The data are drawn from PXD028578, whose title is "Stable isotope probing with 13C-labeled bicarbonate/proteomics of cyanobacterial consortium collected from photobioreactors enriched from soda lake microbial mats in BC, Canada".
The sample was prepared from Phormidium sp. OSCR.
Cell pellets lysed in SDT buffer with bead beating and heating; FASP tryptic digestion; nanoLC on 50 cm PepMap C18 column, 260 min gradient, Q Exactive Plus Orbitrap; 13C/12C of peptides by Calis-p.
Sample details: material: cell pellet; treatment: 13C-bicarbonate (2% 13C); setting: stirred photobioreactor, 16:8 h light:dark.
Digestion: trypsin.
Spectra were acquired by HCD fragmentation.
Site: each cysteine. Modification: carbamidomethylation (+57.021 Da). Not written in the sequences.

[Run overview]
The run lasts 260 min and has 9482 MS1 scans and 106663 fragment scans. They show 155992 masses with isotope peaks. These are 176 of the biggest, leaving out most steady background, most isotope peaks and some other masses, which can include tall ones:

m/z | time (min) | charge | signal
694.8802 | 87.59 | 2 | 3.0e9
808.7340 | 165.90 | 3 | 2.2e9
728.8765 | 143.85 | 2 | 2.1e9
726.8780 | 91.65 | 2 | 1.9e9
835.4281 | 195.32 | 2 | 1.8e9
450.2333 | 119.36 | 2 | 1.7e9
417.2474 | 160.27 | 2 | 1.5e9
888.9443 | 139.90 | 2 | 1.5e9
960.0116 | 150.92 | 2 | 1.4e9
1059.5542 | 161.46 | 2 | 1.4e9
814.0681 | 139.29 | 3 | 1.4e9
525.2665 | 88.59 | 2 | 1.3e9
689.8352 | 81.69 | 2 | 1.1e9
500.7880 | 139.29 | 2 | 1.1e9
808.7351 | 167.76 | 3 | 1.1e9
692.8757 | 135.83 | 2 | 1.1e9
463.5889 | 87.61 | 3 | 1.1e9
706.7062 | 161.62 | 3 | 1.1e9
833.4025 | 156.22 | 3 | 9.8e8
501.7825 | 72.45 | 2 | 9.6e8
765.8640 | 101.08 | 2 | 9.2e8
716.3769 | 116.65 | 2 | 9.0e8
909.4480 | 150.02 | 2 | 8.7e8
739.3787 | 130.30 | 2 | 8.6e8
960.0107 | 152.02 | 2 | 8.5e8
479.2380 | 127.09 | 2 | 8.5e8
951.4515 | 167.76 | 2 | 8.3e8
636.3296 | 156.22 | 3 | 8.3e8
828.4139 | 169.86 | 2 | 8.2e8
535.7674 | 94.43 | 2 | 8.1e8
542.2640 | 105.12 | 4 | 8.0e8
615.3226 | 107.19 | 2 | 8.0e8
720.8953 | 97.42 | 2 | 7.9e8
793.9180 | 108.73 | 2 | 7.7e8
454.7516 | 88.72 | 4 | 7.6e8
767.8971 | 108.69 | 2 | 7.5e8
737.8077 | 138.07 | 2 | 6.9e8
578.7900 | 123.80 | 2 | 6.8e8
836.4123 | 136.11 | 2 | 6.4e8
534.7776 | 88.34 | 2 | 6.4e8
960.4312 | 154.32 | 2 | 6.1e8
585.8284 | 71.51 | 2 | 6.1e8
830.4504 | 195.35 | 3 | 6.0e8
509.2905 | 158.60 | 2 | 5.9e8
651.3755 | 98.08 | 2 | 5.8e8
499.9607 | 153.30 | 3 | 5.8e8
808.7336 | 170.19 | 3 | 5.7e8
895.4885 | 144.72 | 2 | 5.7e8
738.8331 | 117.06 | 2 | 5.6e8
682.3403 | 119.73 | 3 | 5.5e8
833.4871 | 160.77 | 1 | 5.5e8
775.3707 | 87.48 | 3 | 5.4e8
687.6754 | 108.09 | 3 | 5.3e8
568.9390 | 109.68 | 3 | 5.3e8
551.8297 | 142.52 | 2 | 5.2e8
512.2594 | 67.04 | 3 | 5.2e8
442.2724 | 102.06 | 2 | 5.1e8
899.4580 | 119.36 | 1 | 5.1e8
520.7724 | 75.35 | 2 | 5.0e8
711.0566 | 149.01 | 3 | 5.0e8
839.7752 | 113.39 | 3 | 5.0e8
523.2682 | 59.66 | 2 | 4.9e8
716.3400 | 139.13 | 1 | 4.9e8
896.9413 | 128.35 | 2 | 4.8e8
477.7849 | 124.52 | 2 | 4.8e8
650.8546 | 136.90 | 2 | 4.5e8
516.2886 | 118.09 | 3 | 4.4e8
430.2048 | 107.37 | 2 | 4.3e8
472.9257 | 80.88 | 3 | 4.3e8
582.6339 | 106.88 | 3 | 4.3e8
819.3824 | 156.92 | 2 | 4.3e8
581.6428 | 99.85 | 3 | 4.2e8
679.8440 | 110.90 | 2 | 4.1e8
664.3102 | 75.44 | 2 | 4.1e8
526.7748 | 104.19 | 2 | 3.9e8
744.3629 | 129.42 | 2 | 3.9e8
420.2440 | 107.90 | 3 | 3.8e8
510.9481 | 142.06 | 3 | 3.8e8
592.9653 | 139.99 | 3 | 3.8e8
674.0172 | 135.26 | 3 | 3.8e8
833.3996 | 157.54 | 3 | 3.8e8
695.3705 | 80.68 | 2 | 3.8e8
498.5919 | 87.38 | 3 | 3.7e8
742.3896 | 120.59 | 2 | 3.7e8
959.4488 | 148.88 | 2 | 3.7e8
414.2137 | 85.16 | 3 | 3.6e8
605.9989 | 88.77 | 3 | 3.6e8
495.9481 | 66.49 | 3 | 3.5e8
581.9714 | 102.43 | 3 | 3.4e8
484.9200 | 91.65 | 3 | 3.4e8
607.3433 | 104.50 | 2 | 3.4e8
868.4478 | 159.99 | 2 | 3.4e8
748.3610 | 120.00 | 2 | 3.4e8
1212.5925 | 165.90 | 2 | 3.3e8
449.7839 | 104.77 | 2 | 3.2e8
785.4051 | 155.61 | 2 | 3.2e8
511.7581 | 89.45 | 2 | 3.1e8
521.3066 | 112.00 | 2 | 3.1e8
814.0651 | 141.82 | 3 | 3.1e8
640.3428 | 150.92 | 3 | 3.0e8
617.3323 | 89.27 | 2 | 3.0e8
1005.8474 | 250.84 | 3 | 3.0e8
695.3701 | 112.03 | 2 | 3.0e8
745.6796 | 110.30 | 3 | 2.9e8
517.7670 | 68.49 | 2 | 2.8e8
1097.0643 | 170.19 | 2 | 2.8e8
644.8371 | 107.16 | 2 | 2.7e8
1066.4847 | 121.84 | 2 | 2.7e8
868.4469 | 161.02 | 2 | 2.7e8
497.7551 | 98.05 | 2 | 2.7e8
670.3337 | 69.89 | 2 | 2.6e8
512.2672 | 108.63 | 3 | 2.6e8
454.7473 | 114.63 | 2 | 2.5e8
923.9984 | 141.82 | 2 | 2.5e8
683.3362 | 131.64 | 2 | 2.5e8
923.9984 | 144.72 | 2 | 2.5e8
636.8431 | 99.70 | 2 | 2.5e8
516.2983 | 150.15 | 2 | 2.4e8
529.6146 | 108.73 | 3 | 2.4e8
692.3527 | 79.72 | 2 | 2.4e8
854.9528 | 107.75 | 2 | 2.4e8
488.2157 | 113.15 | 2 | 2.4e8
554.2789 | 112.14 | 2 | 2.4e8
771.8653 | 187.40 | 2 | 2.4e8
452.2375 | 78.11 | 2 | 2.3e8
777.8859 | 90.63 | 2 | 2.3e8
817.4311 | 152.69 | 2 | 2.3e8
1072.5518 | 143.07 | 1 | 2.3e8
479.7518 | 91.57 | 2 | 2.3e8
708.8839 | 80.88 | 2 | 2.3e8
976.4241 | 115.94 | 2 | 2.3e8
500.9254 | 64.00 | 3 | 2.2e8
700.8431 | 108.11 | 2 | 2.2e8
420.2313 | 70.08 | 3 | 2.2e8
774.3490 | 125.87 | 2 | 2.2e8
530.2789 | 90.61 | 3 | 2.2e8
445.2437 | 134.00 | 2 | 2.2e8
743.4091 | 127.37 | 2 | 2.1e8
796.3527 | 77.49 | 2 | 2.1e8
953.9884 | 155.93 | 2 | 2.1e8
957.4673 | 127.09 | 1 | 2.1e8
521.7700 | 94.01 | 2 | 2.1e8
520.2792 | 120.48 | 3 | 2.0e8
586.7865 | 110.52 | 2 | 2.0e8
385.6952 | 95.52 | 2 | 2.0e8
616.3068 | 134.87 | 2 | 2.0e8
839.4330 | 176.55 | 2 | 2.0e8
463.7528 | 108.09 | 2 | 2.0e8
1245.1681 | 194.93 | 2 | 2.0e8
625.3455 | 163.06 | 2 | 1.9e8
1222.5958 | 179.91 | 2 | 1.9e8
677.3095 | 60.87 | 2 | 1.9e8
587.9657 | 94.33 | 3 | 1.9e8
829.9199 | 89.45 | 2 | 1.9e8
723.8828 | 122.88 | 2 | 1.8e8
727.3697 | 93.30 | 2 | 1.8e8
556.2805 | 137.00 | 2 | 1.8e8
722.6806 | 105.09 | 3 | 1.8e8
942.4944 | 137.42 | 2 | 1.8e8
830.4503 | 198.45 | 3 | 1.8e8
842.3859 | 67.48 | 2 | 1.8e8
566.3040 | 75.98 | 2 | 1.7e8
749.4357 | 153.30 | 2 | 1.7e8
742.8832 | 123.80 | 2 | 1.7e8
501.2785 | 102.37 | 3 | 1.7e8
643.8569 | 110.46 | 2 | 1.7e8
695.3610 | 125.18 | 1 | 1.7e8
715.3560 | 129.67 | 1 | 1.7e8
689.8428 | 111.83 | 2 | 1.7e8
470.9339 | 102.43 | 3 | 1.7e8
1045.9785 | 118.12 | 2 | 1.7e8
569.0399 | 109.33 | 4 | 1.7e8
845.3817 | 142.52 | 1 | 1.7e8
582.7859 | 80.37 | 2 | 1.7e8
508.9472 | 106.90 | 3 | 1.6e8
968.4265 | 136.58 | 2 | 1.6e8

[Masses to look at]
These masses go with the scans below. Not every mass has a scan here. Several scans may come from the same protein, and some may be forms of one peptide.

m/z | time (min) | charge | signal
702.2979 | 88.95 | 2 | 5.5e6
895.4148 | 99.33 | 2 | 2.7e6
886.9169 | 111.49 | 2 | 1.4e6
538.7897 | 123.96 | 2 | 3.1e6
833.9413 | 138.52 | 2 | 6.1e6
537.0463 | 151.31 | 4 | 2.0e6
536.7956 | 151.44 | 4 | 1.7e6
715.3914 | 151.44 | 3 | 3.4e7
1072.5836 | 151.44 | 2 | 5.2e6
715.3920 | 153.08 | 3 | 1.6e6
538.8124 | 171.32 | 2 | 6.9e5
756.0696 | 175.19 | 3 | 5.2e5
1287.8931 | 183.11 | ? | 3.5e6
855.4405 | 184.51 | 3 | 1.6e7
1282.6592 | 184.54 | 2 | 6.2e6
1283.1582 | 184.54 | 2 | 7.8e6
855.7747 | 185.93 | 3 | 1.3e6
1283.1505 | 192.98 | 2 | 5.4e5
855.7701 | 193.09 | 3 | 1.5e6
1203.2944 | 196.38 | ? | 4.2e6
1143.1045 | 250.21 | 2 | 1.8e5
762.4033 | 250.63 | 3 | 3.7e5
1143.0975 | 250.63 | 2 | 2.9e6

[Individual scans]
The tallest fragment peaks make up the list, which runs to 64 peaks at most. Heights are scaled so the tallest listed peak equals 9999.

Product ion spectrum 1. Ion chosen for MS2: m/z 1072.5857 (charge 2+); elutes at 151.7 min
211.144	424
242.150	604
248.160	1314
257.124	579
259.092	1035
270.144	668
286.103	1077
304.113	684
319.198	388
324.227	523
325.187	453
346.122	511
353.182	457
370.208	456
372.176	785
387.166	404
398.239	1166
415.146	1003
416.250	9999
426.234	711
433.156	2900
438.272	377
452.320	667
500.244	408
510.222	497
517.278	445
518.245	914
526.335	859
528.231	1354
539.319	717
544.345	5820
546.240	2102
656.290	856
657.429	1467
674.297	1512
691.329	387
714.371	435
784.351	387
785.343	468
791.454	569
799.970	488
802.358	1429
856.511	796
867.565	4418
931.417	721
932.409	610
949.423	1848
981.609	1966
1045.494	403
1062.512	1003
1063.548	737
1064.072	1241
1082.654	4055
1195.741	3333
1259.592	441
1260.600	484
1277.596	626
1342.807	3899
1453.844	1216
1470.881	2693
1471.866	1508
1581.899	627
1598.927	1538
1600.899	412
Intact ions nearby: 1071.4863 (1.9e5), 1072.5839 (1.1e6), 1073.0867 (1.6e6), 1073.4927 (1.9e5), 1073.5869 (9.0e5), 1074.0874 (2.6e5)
Matched peaks: 248.160: y2, 319.198: y3, 416.250: y4, 544.345: y5, 657.429: y6, 867.565: y8, 981.609: y9, 1082.654: y10, 1195.741: y11, 1342.807: y12, 1598.927: y14, 799.970: y14^2+, 856.511: y15^2+, 304.113: b3, 433.156: b4, 546.240: b5, 674.297: b6, 802.358: b7, 949.423: b8, 1062.512: b9, 1277.596: b11, 398.239: y4-18, 526.335: y5-18, 1453.844: y13-17, 1581.899: y14-17, 791.454: y14-17^2+, 286.103: b3-18, 415.146: b4-18, 528.231: b5-18, 656.290: b6-18, 784.351: b7-18, 931.417: b8-18, 1259.592: b11-18, 518.245: a5, 1064.072: parent-17^2+, 211.144: int. PI, 242.150: int. LQ, 257.124: int. QQ, 259.092: int. EE, 270.144: int. PAT, 324.227: int. PII, 325.187: int. NPI, 346.122: int. SEE, 370.208: int. LQQ, 372.176: int. EEL, 426.234: int. ITNP, 438.272: int. NPII, 452.320: int. PIIK, 517.278: int. LQQF, 1260.600: b11-18 isotope
Assignment: SSEELQQFITNPIIKPATK
Est. probability: 0.99

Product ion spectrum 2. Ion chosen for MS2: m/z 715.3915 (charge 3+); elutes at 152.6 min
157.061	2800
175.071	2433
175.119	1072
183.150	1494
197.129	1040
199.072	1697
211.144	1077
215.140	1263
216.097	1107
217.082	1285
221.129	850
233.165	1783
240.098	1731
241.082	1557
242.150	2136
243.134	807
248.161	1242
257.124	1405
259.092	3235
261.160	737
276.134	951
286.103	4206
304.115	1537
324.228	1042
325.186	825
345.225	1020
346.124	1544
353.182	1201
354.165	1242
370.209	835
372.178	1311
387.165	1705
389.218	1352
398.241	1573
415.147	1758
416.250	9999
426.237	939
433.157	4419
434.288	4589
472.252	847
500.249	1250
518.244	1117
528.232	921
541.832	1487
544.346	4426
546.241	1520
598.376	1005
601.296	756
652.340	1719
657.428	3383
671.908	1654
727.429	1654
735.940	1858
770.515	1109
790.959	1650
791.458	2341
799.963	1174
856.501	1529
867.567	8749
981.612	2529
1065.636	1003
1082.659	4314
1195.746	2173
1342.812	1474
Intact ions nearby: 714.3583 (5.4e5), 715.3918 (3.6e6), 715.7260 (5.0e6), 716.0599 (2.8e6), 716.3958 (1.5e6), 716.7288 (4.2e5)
Same neutral mass as scan 1, at another charge. Recurring here: that scan's y5, y6, y8, y9, y10, y11, y12 and y14^2+.
Matched peaks: 248.161: y2, 416.250: y4, 544.346: y5, 657.428: y6, 770.515: y7, 867.567: y8, 434.288: y8^2+, 981.612: y9, 1082.659: y10, 541.832: y10^2+, 1195.746: y11, 598.376: y11^2+, 1342.812: y12, 671.908: y12^2+, 735.940: y13^2+, 799.963: y14^2+, 175.071: b2, 304.115: b3, 433.157: b4, 546.241: b5, 398.241: y4-18, 1065.636: y10-17, 727.429: y13-17^2+, 790.959: y14-18^2+, 791.458: y14-17^2+, 157.061: b2-18, 286.103: b3-18, 415.147: b4-18, 528.232: b5-18, 518.244: a5, 183.150: int. PI-28, 197.129: int. IT-18, 199.072: int. SE-18, 211.144: int. PI, 215.140: int. IT, 216.097: int. TN, 217.082: int. SE, 233.165: int. FI-28, 241.082: int. EE-18, 242.150: int. LQ, 243.134: int. EL, 257.124: int. QQ, 259.092: int. EE, 261.160: int. FI, 276.134: int. QF, 324.228: int. PII, 325.186: int. NPI, 346.124: int. SEE, 354.165: int. EEL-18, 370.209: int. LQQ, 372.178: int. EEL, 389.218: int. QFI, 426.237: int. ITNP
Assignment: SSEELQQFITNPIIKPATK
Est. probability: 0.99

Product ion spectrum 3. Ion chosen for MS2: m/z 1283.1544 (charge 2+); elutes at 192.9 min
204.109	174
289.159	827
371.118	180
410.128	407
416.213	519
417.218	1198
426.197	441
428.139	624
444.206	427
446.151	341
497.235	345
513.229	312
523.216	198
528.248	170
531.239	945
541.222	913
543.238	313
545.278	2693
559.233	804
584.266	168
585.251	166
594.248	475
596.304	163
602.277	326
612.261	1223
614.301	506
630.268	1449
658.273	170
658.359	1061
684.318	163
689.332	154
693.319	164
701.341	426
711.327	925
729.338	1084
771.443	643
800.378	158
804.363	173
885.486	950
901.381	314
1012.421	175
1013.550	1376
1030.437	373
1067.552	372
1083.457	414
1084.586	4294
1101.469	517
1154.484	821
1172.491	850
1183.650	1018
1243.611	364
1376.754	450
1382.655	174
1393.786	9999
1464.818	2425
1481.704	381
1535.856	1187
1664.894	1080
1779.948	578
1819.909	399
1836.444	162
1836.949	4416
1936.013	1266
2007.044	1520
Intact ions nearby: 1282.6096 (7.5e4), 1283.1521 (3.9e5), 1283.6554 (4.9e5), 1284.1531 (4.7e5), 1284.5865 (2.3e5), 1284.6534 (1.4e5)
Matched peaks: 289.159: y2, 417.218: y3, 545.278: y4, 658.359: y5, 771.443: y6, 885.486: y7, 1183.650: y10, 1393.786: y12, 1464.818: y13, 1535.856: y14, 1664.894: y15, 1836.949: y17, 1936.013: y18, 2007.044: y19, 528.248: y4-17, 1376.754: y12-17, 1819.909: y17-17, 371.118: b4-17, 428.139: b5-17, 541.222: b6-17, 612.261: b7-17, 711.327: b8-17, 1012.421: b11-17, 1083.457: b12-17, 1154.484: b13-17
Assignment: NN[Deamidated]GTGIAVGDEAAPLIANNLIQQNR picked at isotope +1
Est. probability: 0.90

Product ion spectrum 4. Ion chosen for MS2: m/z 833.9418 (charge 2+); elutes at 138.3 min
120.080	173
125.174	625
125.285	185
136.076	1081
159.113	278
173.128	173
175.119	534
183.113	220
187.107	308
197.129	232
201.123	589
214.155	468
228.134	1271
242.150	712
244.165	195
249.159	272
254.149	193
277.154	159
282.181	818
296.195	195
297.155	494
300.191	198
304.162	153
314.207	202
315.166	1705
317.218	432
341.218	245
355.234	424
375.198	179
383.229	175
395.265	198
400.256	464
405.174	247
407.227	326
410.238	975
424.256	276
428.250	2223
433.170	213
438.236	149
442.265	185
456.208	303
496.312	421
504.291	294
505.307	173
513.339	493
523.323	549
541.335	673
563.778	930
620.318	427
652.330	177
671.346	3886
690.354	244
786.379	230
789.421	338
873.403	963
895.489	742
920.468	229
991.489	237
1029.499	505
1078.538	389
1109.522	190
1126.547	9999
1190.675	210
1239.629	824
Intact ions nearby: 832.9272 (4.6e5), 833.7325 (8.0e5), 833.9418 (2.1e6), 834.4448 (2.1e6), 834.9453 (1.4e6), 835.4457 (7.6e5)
Matched peaks: 175.119: y1, 304.162: y2, 375.198: y3, 671.346: y6, 786.379: y7, 873.403: y8, 1029.499: y10, 1126.547: y11, 563.778: y11^2+, 1239.629: y12, 620.318: y12^2+, 201.123: b2, 300.191: b3, 428.250: b4, 541.335: b5, 1109.522: y11-17, 183.113: b2-18, 282.181: b3-18, 410.238: b4-18, 523.323: b5-18, 173.128: a2, 400.256: a4, 513.339: a5, 159.113: int. SV-28, 187.107: int. SV, 214.155: int. QL-28, 228.134: int. VQ, 242.150: int. QL, 254.149: int. PGV, 297.155: int. PAQ, 315.166: int. SVQ, 341.218: int. VQL, 456.208: int. PGVSD
Assignment: ISVQLPGVSDPAQAER
Est. probability: 0.99

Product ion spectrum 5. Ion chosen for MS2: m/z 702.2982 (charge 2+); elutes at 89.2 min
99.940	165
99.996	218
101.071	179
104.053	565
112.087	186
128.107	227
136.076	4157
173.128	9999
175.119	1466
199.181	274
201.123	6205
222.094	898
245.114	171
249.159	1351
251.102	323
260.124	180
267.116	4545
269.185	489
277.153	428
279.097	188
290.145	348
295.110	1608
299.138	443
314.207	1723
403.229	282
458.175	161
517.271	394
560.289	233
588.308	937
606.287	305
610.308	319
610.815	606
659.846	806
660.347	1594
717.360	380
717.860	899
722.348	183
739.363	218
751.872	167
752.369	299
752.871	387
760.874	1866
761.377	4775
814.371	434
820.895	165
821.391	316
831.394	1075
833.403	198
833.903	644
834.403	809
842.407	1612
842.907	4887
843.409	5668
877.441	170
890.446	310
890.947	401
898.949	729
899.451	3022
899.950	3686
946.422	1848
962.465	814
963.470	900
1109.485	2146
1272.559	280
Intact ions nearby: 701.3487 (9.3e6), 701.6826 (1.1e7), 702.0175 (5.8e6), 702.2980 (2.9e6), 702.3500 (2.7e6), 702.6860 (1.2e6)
Matched peaks: 175.119: y1, 290.145: y2, 403.229: y3, 517.271: y4, 588.308: y5, 831.394: y7, 946.422: y8, 1109.485: y9, 1272.559: y10, 295.110: b2, 458.175: b3, 814.371: y7-17, 267.116: a2, 101.071: immonium Q, 104.053: immonium M, 112.087: immonium R-17, 136.076: immonium Y
Assignment: MYYDQDANLDR
Est. probability: 0.99

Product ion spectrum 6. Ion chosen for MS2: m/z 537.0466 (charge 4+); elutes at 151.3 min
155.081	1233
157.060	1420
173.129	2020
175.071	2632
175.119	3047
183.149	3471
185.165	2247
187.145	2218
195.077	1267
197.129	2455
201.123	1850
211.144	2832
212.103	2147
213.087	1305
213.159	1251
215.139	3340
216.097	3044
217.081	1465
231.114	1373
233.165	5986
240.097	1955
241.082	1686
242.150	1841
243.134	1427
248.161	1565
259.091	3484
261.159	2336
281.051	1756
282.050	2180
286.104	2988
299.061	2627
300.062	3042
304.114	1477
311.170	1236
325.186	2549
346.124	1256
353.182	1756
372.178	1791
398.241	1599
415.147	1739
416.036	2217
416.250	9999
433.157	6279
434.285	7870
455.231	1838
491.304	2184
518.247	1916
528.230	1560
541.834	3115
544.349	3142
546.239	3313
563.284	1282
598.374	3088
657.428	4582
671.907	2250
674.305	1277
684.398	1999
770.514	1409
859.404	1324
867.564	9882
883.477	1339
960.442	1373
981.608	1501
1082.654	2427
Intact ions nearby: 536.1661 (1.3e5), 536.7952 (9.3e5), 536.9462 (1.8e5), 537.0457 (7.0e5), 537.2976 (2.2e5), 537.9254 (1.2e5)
Matched peaks: 248.161: y2, 416.250: y4, 544.349: y5, 657.428: y6, 770.514: y7, 867.564: y8, 434.285: y8^2+, 981.608: y9, 491.304: y9^2+, 1082.654: y10, 541.834: y10^2+, 598.374: y11^2+, 671.907: y12^2+, 175.071: b2, 304.114: b3, 433.157: b4, 546.239: b5, 674.305: b6, 398.241: y4-18, 157.060: b2-18, 286.104: b3-18, 415.147: b4-18, 528.230: b5-18, 518.247: a5, 183.149: int. PI-28, 187.145: int. IT-28, 197.129: int. IT-18, 211.144: int. PI, 212.103: int. NP, 215.139: int. IT, 216.097: int. TN, 217.081: int. SE, 233.165: int. FI-28, 241.082: int. EE-18, 242.150: int. LQ, 243.134: int. EL, 259.091: int. EE, 261.159: int. FI, 325.186: int. NPI, 346.124: int. SEE, 372.178: int. EEL
Assignment: SSEELQQFITNPIIKPATK picked at isotope +1
Est. probability: 0.99

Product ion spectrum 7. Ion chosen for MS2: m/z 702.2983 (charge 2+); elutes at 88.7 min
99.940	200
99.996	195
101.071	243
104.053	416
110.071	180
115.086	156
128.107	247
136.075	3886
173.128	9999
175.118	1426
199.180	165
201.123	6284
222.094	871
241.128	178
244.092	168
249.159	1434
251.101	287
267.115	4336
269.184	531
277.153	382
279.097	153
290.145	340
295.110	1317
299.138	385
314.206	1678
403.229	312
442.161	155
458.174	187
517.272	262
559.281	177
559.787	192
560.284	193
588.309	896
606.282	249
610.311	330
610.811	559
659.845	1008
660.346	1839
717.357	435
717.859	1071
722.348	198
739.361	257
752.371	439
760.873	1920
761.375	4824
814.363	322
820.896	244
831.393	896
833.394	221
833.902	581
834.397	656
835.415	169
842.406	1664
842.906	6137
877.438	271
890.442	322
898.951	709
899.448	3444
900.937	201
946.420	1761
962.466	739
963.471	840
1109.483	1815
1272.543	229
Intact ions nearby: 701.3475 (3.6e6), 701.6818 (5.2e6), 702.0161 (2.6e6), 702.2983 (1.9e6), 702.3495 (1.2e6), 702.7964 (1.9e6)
Same precursor as scan 5. Shared peaks include scan 5's y2, y3, y4, y5, y7, y8, y9 and y10.
Matched peaks: 175.118: y1, 290.145: y2, 403.229: y3, 517.272: y4, 588.309: y5, 831.393: y7, 946.420: y8, 1109.483: y9, 1272.543: y10, 295.110: b2, 458.174: b3, 814.363: y7-17, 267.115: a2, 442.161: int. YYD, 101.071: immonium Q, 104.053: immonium M, 136.075: immonium Y
Assignment: MYYDQDANLDR
Est. probability: 0.99

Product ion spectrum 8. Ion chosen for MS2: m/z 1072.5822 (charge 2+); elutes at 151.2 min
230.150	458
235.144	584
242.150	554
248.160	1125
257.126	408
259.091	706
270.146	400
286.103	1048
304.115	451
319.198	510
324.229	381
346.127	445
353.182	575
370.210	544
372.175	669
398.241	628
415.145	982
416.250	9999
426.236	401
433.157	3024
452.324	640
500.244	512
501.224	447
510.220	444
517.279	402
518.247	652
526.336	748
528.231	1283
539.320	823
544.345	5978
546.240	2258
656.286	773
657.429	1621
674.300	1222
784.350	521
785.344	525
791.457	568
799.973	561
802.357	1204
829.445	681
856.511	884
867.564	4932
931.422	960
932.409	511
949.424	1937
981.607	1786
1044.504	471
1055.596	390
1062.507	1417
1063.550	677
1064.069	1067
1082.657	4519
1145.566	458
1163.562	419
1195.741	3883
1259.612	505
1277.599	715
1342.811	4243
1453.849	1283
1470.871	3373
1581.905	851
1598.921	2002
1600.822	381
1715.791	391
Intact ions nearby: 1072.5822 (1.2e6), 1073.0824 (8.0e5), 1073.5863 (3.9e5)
The same neutral mass as scan 2, at another charge. Recurring here: that scan's y5, y6, y8, y9, y10, y11, y12 and y14^2+.
Matched peaks: 248.160: y2, 319.198: y3, 416.250: y4, 544.345: y5, 657.429: y6, 867.564: y8, 981.607: y9, 1082.657: y10, 1195.741: y11, 1342.811: y12, 1470.871: y13, 1598.921: y14, 799.973: y14^2+, 856.511: y15^2+, 304.115: b3, 433.157: b4, 546.240: b5, 674.300: b6, 802.357: b7, 949.424: b8, 1062.507: b9, 1163.562: b10, 1277.599: b11, 1600.822: b14, 230.150: y2-18, 398.241: y4-18, 526.336: y5-18, 1453.849: y13-17, 1581.905: y14-17, 791.457: y14-17^2+, 286.103: b3-18, 415.145: b4-18, 528.231: b5-18, 656.286: b6-18, 784.350: b7-18, 931.422: b8-18, 932.409: b8-17, 1044.504: b9-18, 518.247: a5, 1064.069: parent-17^2+, 242.150: int. LQ, 257.126: int. QQ, 259.091: int. EE, 270.146: int. PAT, 324.229: int. PII, 346.127: int. SEE, 370.210: int. LQQ, 372.175: int. EEL, 426.236: int. ITNP, 452.324: int. PIIK, 517.279: int. LQQF
Assignment: SSEELQQFITNPIIKPATK
Est. probability: 0.99

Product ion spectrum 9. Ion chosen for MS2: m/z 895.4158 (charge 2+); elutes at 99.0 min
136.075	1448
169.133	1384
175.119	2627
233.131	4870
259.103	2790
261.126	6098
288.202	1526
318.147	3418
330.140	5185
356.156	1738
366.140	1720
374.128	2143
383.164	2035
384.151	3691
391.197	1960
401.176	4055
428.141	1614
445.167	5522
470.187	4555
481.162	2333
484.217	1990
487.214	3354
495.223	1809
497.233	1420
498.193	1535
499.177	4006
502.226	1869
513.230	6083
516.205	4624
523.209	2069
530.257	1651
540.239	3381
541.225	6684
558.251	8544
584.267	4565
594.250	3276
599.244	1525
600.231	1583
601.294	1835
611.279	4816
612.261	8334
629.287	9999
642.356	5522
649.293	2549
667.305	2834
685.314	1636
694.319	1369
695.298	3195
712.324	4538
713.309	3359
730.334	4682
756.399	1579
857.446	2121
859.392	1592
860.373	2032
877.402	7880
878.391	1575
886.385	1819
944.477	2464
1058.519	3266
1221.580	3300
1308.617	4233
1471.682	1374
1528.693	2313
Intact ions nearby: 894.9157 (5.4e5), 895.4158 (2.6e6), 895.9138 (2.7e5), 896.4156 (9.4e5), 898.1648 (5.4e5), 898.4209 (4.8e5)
Matched peaks: 175.119: y1, 288.202: y2, 642.356: y5, 756.399: y6, 857.446: y7, 944.477: y8, 1058.519: y9, 1221.580: y10, 1308.617: y11, 1471.682: y12, 1528.693: y13, 261.126: b2, 318.147: b3, 667.305: b6-64, 233.131: a2, 136.075: immonium Y
Assignment: M[Oxidation]LGYSYNSTNPQEIR picked at isotope +1
Est. probability: 0.99

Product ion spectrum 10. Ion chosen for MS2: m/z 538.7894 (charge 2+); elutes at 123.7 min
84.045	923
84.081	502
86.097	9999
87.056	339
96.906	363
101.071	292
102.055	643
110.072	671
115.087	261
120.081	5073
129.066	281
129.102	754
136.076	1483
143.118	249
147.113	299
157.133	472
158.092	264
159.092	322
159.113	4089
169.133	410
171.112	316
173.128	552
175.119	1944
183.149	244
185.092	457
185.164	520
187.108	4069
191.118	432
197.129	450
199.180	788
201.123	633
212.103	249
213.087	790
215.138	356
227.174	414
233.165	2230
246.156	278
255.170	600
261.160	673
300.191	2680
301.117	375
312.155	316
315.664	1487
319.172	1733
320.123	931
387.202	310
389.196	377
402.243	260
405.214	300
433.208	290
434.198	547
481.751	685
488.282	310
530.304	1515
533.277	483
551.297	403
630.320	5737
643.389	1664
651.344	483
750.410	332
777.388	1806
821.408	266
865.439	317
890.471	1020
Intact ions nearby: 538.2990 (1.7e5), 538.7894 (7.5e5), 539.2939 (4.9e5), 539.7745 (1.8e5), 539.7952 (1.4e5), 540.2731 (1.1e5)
Matched peaks: 175.119: y1, 319.172: y3, 434.198: y4, 630.320: y6, 315.664: y6^2+, 777.388: y7, 389.196: y7^2+, 890.471: y8, 187.108: b2, 300.191: b3, 158.092: y1-17, 159.113: a2, 169.133: int. PV-28, 197.129: int. PV, 233.165: int. LF-28, 261.160: int. LF, 312.155: int. PVD, 86.097: immonium L/I, 120.081: immonium F
Assignment: SVLFPVDGSR
Est. probability: 0.99
Another precursor seems to contribute: IPDVYALER (2+, m/z 538.29): 488.282: y4, 651.344: y5, 750.410: y6, 865.439: y7

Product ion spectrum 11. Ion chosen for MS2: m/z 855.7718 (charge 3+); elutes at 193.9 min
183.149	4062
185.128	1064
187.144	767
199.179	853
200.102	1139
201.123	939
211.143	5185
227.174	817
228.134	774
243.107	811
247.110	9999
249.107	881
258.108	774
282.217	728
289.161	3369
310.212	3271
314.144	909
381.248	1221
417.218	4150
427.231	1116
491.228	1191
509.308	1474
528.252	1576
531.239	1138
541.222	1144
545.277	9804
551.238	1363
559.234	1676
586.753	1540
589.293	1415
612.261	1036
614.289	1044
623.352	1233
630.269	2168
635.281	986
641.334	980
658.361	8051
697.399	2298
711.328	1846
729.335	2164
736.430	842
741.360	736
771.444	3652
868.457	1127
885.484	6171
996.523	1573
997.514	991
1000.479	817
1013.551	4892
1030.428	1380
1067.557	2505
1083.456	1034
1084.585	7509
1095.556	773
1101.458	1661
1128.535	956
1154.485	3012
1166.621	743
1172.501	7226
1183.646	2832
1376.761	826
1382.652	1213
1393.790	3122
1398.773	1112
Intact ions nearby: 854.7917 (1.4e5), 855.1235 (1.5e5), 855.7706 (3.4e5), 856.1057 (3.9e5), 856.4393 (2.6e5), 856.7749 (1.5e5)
Matched peaks: 289.161: y2, 417.218: y3, 545.277: y4, 658.361: y5, 771.444: y6, 885.484: y7, 1183.646: y10, 1393.790: y12, 697.399: y12^2+, 528.252: y4-17, 641.334: y5-17, 868.457: y7-17, 1166.621: y10-17, 1376.761: y12-17, 541.222: b6-17, 612.261: b7-17, 711.328: b8-17, 1083.456: b12-17, 1154.485: b13-17, 228.134: int. AVG, 509.308: int. PLIAN, 623.352: int. PLIANN
Assignment: NN[Deamidated]GTGIAVGDEAAPLIANNLIQQNR picked at isotope +1
Est. probability: 0.90

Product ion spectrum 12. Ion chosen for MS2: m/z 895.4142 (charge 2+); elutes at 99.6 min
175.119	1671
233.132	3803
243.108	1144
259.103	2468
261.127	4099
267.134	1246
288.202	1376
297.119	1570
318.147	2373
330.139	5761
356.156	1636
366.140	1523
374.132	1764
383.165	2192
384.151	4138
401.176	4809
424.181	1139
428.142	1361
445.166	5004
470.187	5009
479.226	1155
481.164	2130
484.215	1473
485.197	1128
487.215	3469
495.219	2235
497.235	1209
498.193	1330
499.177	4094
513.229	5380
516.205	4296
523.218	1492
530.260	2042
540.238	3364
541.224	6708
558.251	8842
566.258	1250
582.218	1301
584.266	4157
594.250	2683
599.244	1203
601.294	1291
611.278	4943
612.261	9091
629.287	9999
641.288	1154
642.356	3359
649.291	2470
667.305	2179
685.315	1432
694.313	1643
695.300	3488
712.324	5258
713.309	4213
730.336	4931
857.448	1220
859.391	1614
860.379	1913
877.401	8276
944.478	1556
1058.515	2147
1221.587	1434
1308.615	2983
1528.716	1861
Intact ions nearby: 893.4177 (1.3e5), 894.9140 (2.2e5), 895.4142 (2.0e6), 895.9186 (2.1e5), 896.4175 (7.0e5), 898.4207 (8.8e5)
Matched peaks: 175.119: y1, 288.202: y2, 642.356: y5, 857.448: y7, 944.478: y8, 1058.515: y9, 1221.587: y10, 1308.615: y11, 261.127: b2, 318.147: b3, 667.305: b6-64, 233.132: a2
Assignment: M[Oxidation]LGYSYNSTNPQEIR picked at isotope +1
Est. probability: 0.99

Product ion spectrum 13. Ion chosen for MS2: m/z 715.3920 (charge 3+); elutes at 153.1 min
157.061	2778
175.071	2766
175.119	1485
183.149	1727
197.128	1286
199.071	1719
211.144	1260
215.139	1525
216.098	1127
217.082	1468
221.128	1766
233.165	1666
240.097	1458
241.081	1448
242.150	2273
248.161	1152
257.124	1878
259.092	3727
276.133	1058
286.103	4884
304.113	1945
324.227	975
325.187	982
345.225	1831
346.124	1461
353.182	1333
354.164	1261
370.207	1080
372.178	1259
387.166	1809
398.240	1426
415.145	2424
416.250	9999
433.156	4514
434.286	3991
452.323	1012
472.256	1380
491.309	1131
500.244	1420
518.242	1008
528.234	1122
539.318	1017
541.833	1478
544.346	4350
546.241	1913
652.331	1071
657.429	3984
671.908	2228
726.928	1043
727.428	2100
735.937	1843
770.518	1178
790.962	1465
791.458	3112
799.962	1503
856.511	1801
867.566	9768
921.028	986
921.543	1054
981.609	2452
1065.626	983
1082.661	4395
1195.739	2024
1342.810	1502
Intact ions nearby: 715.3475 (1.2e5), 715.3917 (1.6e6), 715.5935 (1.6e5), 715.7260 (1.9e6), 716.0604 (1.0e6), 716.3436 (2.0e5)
Same precursor as scan 2. The peaks in common include that scan's y9, y10, y10^2+, y11, y12, y12^2+, y13^2+ and y14^2+.
Matched peaks: 248.161: y2, 416.250: y4, 544.346: y5, 657.429: y6, 770.518: y7, 867.566: y8, 434.286: y8^2+, 981.609: y9, 491.309: y9^2+, 1082.661: y10, 541.833: y10^2+, 1195.739: y11, 1342.810: y12, 671.908: y12^2+, 735.937: y13^2+, 799.962: y14^2+, 856.511: y15^2+, 921.028: y16^2+, 175.071: b2, 304.113: b3, 433.156: b4, 546.241: b5, 398.240: y4-18, 1065.626: y10-17, 726.928: y13-18^2+, 727.428: y13-17^2+, 790.962: y14-18^2+, 791.458: y14-17^2+, 157.061: b2-18, 286.103: b3-18, 415.145: b4-18, 528.234: b5-18, 518.242: a5, 183.149: int. PI-28, 197.128: int. IT-18, 199.071: int. SE-18, 211.144: int. PI, 215.139: int. IT, 216.098: int. TN, 217.082: int. SE, 241.081: int. EE-18, 242.150: int. LQ, 257.124: int. QQ, 259.092: int. EE, 276.133: int. QF, 324.227: int. PII, 325.187: int. NPI, 346.124: int. SEE, 354.164: int. EEL-18, 370.207: int. LQQ, 372.178: int. EEL, 452.323: int. PIIK
Assignment: SSEELQQFITNPIIKPATK
Est. probability: 0.99

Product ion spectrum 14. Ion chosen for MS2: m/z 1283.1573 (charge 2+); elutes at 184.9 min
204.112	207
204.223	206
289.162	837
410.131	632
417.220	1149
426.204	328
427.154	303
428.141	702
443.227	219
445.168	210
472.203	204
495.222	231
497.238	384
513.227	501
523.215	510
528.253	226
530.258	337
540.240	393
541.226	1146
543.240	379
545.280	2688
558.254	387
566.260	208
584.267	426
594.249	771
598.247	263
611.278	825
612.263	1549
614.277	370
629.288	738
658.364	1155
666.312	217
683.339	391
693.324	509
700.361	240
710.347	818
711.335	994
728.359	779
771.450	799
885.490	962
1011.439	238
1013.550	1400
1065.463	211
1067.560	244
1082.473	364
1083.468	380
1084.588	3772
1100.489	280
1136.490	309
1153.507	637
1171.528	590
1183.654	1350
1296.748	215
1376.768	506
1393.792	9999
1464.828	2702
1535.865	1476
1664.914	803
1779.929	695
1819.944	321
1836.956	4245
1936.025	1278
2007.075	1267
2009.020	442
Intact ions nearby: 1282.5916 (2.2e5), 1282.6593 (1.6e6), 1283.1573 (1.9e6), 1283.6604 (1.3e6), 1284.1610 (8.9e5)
Matched peaks: 289.162: y2, 417.220: y3, 545.280: y4, 658.364: y5, 771.450: y6, 885.490: y7, 1183.654: y10, 1296.748: y11, 1393.792: y12, 1464.828: y13, 1535.865: y14, 1664.914: y15, 1779.929: y16, 1836.956: y17, 1936.025: y18, 2007.075: y19, 445.168: b5, 558.254: b6, 629.288: b7, 728.359: b8, 1100.489: b12, 1171.528: b13, 528.253: y4-17, 1376.768: y12-17, 1819.944: y17-17, 427.154: b5-18, 428.141: b5-17, 540.240: b6-18, 541.226: b6-17, 611.278: b7-18, 612.263: b7-17, 710.347: b8-18, 711.335: b8-17, 1011.439: b11-18, 1082.473: b12-18, 1083.468: b12-17, 1153.507: b13-18, 530.258: a6, 700.361: a8
Assignment: NN[Deamidated]GTGIAVGDEAAPLIANNLIQQNR picked at isotope +1
Est. probability: 0.90

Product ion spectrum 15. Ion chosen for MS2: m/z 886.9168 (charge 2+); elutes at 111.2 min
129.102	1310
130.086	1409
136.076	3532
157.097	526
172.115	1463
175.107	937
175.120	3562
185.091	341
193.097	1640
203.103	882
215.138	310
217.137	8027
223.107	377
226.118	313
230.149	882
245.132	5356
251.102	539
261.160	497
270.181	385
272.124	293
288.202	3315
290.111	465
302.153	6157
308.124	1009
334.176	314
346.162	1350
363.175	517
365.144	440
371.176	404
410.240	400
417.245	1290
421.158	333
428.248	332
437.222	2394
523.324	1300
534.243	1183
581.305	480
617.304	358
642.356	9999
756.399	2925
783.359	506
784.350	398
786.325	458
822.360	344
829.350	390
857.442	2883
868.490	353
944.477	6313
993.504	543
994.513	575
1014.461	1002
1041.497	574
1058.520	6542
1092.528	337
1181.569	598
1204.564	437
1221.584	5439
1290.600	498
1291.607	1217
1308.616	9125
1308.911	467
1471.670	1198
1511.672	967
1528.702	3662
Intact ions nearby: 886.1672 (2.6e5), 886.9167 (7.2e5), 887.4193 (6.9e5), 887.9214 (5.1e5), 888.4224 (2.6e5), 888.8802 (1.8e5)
Matched peaks: 175.120: y1, 288.202: y2, 417.245: y3, 642.356: y5, 756.399: y6, 857.442: y7, 944.477: y8, 1058.520: y9, 1221.584: y10, 1308.616: y11, 1471.670: y12, 1528.702: y13, 245.132: b2, 302.153: b3, 829.350: b7, 1041.497: y9-17, 1204.564: y10-17, 1290.600: y11-18, 1511.672: y13-17, 534.243: b5-18, 217.137: a2, 223.107: int. YS-28, 226.118: int. PQ, 251.102: int. YS, 290.111: int. GYS-18, 308.124: int. GYS, 334.176: int. LGY, 365.144: int. SYN, 136.076: immonium Y
Assignment: MLGYSYNSTNPQEIR
Est. probability: 0.99

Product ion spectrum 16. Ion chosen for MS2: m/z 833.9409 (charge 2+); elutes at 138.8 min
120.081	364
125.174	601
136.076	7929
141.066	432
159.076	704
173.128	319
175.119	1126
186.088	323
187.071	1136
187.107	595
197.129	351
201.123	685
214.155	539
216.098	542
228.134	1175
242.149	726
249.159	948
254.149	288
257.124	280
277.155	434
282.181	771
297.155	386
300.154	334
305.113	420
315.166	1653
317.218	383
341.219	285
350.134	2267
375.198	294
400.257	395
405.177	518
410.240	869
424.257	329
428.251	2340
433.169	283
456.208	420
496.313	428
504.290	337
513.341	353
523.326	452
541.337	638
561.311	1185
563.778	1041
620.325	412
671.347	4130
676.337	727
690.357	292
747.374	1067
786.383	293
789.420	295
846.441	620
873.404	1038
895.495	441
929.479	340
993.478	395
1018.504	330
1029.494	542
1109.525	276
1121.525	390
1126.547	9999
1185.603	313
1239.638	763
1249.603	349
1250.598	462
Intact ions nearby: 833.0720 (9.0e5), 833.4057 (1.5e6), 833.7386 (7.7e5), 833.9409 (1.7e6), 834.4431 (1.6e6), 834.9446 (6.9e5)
Same precursor as scan 4. The peaks in common include that scan's y6, y7, y8, y10, y11, y11^2+, y12 and y12^2+.
Matched peaks: 175.119: y1, 375.198: y3, 671.347: y6, 786.383: y7, 873.404: y8, 1029.494: y10, 1126.547: y11, 563.778: y11^2+, 1239.638: y12, 620.325: y12^2+, 201.123: b2, 428.251: b4, 541.337: b5, 1109.525: y11-17, 282.181: b3-18, 410.240: b4-18, 523.326: b5-18, 173.128: a2, 400.257: a4, 513.341: a5, 187.107: int. SV, 214.155: int. QL-28, 228.134: int. VQ, 242.149: int. QL, 254.149: int. PGV, 297.155: int. PAQ, 315.166: int. SVQ, 341.219: int. VQL, 456.208: int. PGVSD
Assignment: ISVQLPGVSDPAQAER
Est. probability: 0.99

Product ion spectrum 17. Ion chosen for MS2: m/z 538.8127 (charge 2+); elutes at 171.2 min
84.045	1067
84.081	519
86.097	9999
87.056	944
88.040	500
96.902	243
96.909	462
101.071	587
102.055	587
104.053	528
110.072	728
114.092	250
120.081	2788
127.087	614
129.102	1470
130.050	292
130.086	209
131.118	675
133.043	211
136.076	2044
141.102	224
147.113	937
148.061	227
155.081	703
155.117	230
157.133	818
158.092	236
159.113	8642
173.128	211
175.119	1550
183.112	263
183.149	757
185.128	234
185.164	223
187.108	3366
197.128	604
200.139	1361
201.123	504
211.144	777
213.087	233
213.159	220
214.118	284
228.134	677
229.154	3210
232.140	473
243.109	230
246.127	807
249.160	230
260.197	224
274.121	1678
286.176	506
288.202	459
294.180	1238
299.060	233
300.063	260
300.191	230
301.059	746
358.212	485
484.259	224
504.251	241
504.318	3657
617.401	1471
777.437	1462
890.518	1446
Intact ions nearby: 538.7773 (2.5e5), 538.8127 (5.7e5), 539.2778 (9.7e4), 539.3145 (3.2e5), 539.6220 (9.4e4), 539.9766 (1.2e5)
Matched peaks: 147.113: y1, 294.180: y2, 504.318: y4, 617.401: y5, 777.437: y6, 890.518: y7, 187.108: b2, 300.191: b3, 129.102: y1-18, 130.086: y1-17, 159.113: a2, 183.149: int. IP-28, 185.164: int. VL-28, 211.144: int. IP, 213.159: int. VL, 246.127: int. LC-28, 274.121: int. LC, 358.212: int. PIF, 484.259: int. LCIP, 84.081: immonium K-17, 86.097: immonium L/I, 120.081: immonium F, 133.043: immonium C(cam)
Assignment: SVLCIPIFK
Est. probability: 0.99

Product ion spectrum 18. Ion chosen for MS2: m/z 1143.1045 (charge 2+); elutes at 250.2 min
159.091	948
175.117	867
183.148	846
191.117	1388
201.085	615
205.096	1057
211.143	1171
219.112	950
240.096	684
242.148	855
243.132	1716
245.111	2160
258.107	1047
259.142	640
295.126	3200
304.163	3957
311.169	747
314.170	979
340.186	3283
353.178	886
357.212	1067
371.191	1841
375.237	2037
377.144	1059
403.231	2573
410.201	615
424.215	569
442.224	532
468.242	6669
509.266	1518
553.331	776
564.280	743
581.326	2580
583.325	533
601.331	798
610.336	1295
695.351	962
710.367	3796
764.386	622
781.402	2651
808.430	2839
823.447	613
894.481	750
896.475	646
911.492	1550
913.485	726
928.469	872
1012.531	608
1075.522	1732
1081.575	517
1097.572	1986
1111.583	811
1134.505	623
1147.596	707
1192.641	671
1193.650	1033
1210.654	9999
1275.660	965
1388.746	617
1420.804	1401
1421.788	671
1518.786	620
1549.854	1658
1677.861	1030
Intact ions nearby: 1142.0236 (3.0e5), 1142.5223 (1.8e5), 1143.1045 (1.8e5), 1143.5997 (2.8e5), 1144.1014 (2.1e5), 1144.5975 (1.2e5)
Matched peaks: 295.126: y2, 1075.522: y9, 205.096: b2, 304.163: b3, 403.231: b4, 601.331: b6, 911.492: b9, 1097.572: b10, 1210.654: b11, 583.325: b6-18, 1192.641: b11-18, 375.237: a4, 311.169: int. PNV, 314.170: int. LEA, 340.186: int. PLE, 353.178: int. LEQ-18, 371.191: int. LEQ, 410.201: int. PTPN, 442.224: int. QLEA, 468.242: int. PLEQ, 509.266: int. PTPNV, 581.326: int. PLEQL, 695.351: int. PTPNVW, 710.367: int. PLEQLE, 159.091: immonium W
Assignment: FGVVPTPNVWLPLEQLEAFE
Est. probability: 0.90

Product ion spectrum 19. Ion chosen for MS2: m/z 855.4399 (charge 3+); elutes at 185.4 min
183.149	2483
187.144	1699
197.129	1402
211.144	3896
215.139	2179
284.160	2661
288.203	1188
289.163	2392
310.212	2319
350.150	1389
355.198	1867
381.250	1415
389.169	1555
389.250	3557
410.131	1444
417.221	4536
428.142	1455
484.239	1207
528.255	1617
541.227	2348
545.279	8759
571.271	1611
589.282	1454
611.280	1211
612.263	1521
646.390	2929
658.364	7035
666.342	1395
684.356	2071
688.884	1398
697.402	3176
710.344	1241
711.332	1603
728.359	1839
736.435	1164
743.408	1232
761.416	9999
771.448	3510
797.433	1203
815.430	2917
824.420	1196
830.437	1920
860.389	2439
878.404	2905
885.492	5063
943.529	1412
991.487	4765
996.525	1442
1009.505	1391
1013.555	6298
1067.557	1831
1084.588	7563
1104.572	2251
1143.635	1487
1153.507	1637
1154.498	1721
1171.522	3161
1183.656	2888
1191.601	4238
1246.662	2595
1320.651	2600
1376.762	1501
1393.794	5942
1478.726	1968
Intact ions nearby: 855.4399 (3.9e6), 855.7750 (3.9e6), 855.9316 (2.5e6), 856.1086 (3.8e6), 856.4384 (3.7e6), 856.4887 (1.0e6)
Matched peaks: 289.163: y2, 417.221: y3, 545.279: y4, 658.364: y5, 771.448: y6, 885.492: y7, 1183.656: y10, 1393.794: y12, 697.402: y12^2+, 728.359: b8, 1171.522: b13, 528.255: y4-17, 1376.762: y12-17, 688.884: y12-17^2+, 428.142: b5-17, 541.227: b6-17, 611.280: b7-18, 612.263: b7-17, 710.344: b8-18, 711.332: b8-17, 1153.507: b13-18, 1154.498: b13-17
Assignment: NN[Deamidated]GTGIAVGDEAAPLIANNLIQQNR
Est. probability: 0.85

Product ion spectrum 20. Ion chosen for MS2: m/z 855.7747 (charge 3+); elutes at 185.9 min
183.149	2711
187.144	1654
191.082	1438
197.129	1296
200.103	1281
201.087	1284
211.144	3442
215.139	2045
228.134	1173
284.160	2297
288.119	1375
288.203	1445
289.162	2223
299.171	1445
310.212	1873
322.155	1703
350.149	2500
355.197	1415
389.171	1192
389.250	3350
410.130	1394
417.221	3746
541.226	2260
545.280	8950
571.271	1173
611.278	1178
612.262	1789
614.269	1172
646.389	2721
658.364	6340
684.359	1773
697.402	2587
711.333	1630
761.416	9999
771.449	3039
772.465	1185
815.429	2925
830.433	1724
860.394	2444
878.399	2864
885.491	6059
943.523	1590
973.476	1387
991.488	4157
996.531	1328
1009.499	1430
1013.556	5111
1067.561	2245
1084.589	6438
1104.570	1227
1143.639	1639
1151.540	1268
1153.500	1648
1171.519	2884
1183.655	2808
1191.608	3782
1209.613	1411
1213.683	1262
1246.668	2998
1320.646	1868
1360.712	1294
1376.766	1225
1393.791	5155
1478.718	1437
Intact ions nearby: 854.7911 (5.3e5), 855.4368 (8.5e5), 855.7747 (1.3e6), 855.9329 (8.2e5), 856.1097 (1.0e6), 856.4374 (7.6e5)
Matched peaks: 289.162: y2, 417.221: y3, 545.280: y4, 658.364: y5, 771.449: y6, 885.491: y7, 1183.655: y10, 1393.791: y12, 697.402: y12^2+, 1171.519: b13, 1376.766: y12-17, 541.226: b6-17, 611.278: b7-18, 612.262: b7-17, 711.333: b8-17, 228.134: int. AVG, 299.171: int. IAN
Assignment: NN[Deamidated]GTGIAVGDEAAPLIANNLIQQNR picked at isotope +1
Est. probability: 0.90

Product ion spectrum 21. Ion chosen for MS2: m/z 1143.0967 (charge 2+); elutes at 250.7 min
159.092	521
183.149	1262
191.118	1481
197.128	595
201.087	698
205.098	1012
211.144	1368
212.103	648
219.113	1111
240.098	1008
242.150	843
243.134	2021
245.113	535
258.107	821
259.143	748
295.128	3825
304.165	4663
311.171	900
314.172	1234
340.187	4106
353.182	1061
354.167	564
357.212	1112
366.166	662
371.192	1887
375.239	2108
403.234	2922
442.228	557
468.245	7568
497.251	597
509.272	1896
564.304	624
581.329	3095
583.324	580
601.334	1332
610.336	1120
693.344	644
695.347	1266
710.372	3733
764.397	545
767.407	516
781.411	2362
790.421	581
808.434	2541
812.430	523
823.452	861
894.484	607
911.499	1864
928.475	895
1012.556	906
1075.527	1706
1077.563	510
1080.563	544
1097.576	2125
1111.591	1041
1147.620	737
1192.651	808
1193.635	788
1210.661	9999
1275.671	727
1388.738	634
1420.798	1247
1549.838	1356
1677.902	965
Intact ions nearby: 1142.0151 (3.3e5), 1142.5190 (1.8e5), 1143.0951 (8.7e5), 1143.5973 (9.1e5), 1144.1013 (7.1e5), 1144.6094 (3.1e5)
Same precursor as scan 18 and at about the same time. Shared peaks include scan 18's b3, b4, b6, b9, b10, b11, y2 and y9.
Matched peaks: 295.128: y2, 366.166: y3, 1075.527: y9, 205.098: b2, 304.165: b3, 403.234: b4, 601.334: b6, 812.430: b8, 911.499: b9, 1097.576: b10, 1210.661: b11, 1420.798: b13, 1549.838: b14, 1677.902: b15, 583.324: b6-18, 1192.651: b11-18, 1193.635: b11-17, 375.239: a4, 311.171: int. PNV, 314.172: int. LEA, 340.187: int. PLE, 353.182: int. LEQ-18, 371.192: int. LEQ, 442.228: int. QLEA, 468.245: int. PLEQ, 497.251: int. PNVW, 509.272: int. PTPNV, 581.329: int. PLEQL, 610.336: int. PNVWL, 695.347: int. PTPNVW, 710.372: int. PLEQLE, 159.092: immonium W
Assignment: FGVVPTPNVWLPLEQLEAFE
Est. probability: 0.99

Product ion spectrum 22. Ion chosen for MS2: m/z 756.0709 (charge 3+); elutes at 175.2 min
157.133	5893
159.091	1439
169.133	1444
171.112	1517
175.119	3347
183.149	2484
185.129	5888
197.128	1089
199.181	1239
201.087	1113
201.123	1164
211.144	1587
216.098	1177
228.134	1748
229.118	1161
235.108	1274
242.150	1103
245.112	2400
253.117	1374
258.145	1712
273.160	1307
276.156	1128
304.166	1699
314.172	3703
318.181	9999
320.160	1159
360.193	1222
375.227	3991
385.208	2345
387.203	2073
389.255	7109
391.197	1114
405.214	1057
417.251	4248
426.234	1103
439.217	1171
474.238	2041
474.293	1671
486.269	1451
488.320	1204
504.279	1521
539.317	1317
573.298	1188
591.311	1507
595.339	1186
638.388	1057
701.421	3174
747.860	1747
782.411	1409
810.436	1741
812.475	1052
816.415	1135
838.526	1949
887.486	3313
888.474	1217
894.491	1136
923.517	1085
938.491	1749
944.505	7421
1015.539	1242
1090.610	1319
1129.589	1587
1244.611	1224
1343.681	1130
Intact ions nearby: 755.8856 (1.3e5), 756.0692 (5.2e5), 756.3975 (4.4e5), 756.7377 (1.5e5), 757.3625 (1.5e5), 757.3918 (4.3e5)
Matched peaks: 276.156: y2, 375.227: y3, 474.293: y4, 701.421: y7, 887.486: y9, 944.505: y10, 1015.539: y11, 1129.589: y12, 1244.611: y13, 1343.681: y14, 185.129: b2, 314.172: b3, 385.208: b4, 595.339: b6, 810.436: b8, 923.517: b9, 258.145: y2-18, 157.133: a2, 228.134: int. GAV, 426.234: int. PLSQ, 539.317: int. PLSQI, 638.388: int. PLSQIV
Assignment: ALEAPLSQIVDNAGGEGAVVVEK
Est. probability: 0.99

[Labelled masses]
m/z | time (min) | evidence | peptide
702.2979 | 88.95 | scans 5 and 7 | MYYDQDANLDR
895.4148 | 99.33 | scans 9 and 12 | M[Oxidation]LGYSYNSTNPQEIR picked at isotope +1
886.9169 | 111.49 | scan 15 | MLGYSYNSTNPQEIR
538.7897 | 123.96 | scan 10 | SVLFPVDGSR
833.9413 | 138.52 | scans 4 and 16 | ISVQLPGVSDPAQAER
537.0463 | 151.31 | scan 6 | SSEELQQFITNPIIKPATK picked at isotope +1
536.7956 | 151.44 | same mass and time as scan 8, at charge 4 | SSEELQQFITNPIIKPATK
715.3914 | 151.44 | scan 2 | SSEELQQFITNPIIKPATK
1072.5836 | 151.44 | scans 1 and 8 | SSEELQQFITNPIIKPATK
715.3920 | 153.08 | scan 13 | SSEELQQFITNPIIKPATK
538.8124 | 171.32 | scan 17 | SVLCIPIFK
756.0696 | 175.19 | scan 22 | ALEAPLSQIVDNAGGEGAVVVEK
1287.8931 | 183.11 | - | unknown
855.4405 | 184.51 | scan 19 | NN[Deamidated]GTGIAVGDEAAPLIANNLIQQNR
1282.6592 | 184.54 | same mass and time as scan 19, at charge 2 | NN[Deamidated]GTGIAVGDEAAPLIANNLIQQNR
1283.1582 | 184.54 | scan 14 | NN[Deamidated]GTGIAVGDEAAPLIANNLIQQNR picked at isotope +1
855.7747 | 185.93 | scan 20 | NN[Deamidated]GTGIAVGDEAAPLIANNLIQQNR picked at isotope +1
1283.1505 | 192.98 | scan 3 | NN[Deamidated]GTGIAVGDEAAPLIANNLIQQNR picked at isotope +1
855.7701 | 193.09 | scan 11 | NN[Deamidated]GTGIAVGDEAAPLIANNLIQQNR picked at isotope +1
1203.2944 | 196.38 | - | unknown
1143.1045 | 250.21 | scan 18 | FGVVPTPNVWLPLEQLEAFE
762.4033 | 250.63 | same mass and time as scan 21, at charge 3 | FGVVPTPNVWLPLEQLEAFE
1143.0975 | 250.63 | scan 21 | FGVVPTPNVWLPLEQLEAFE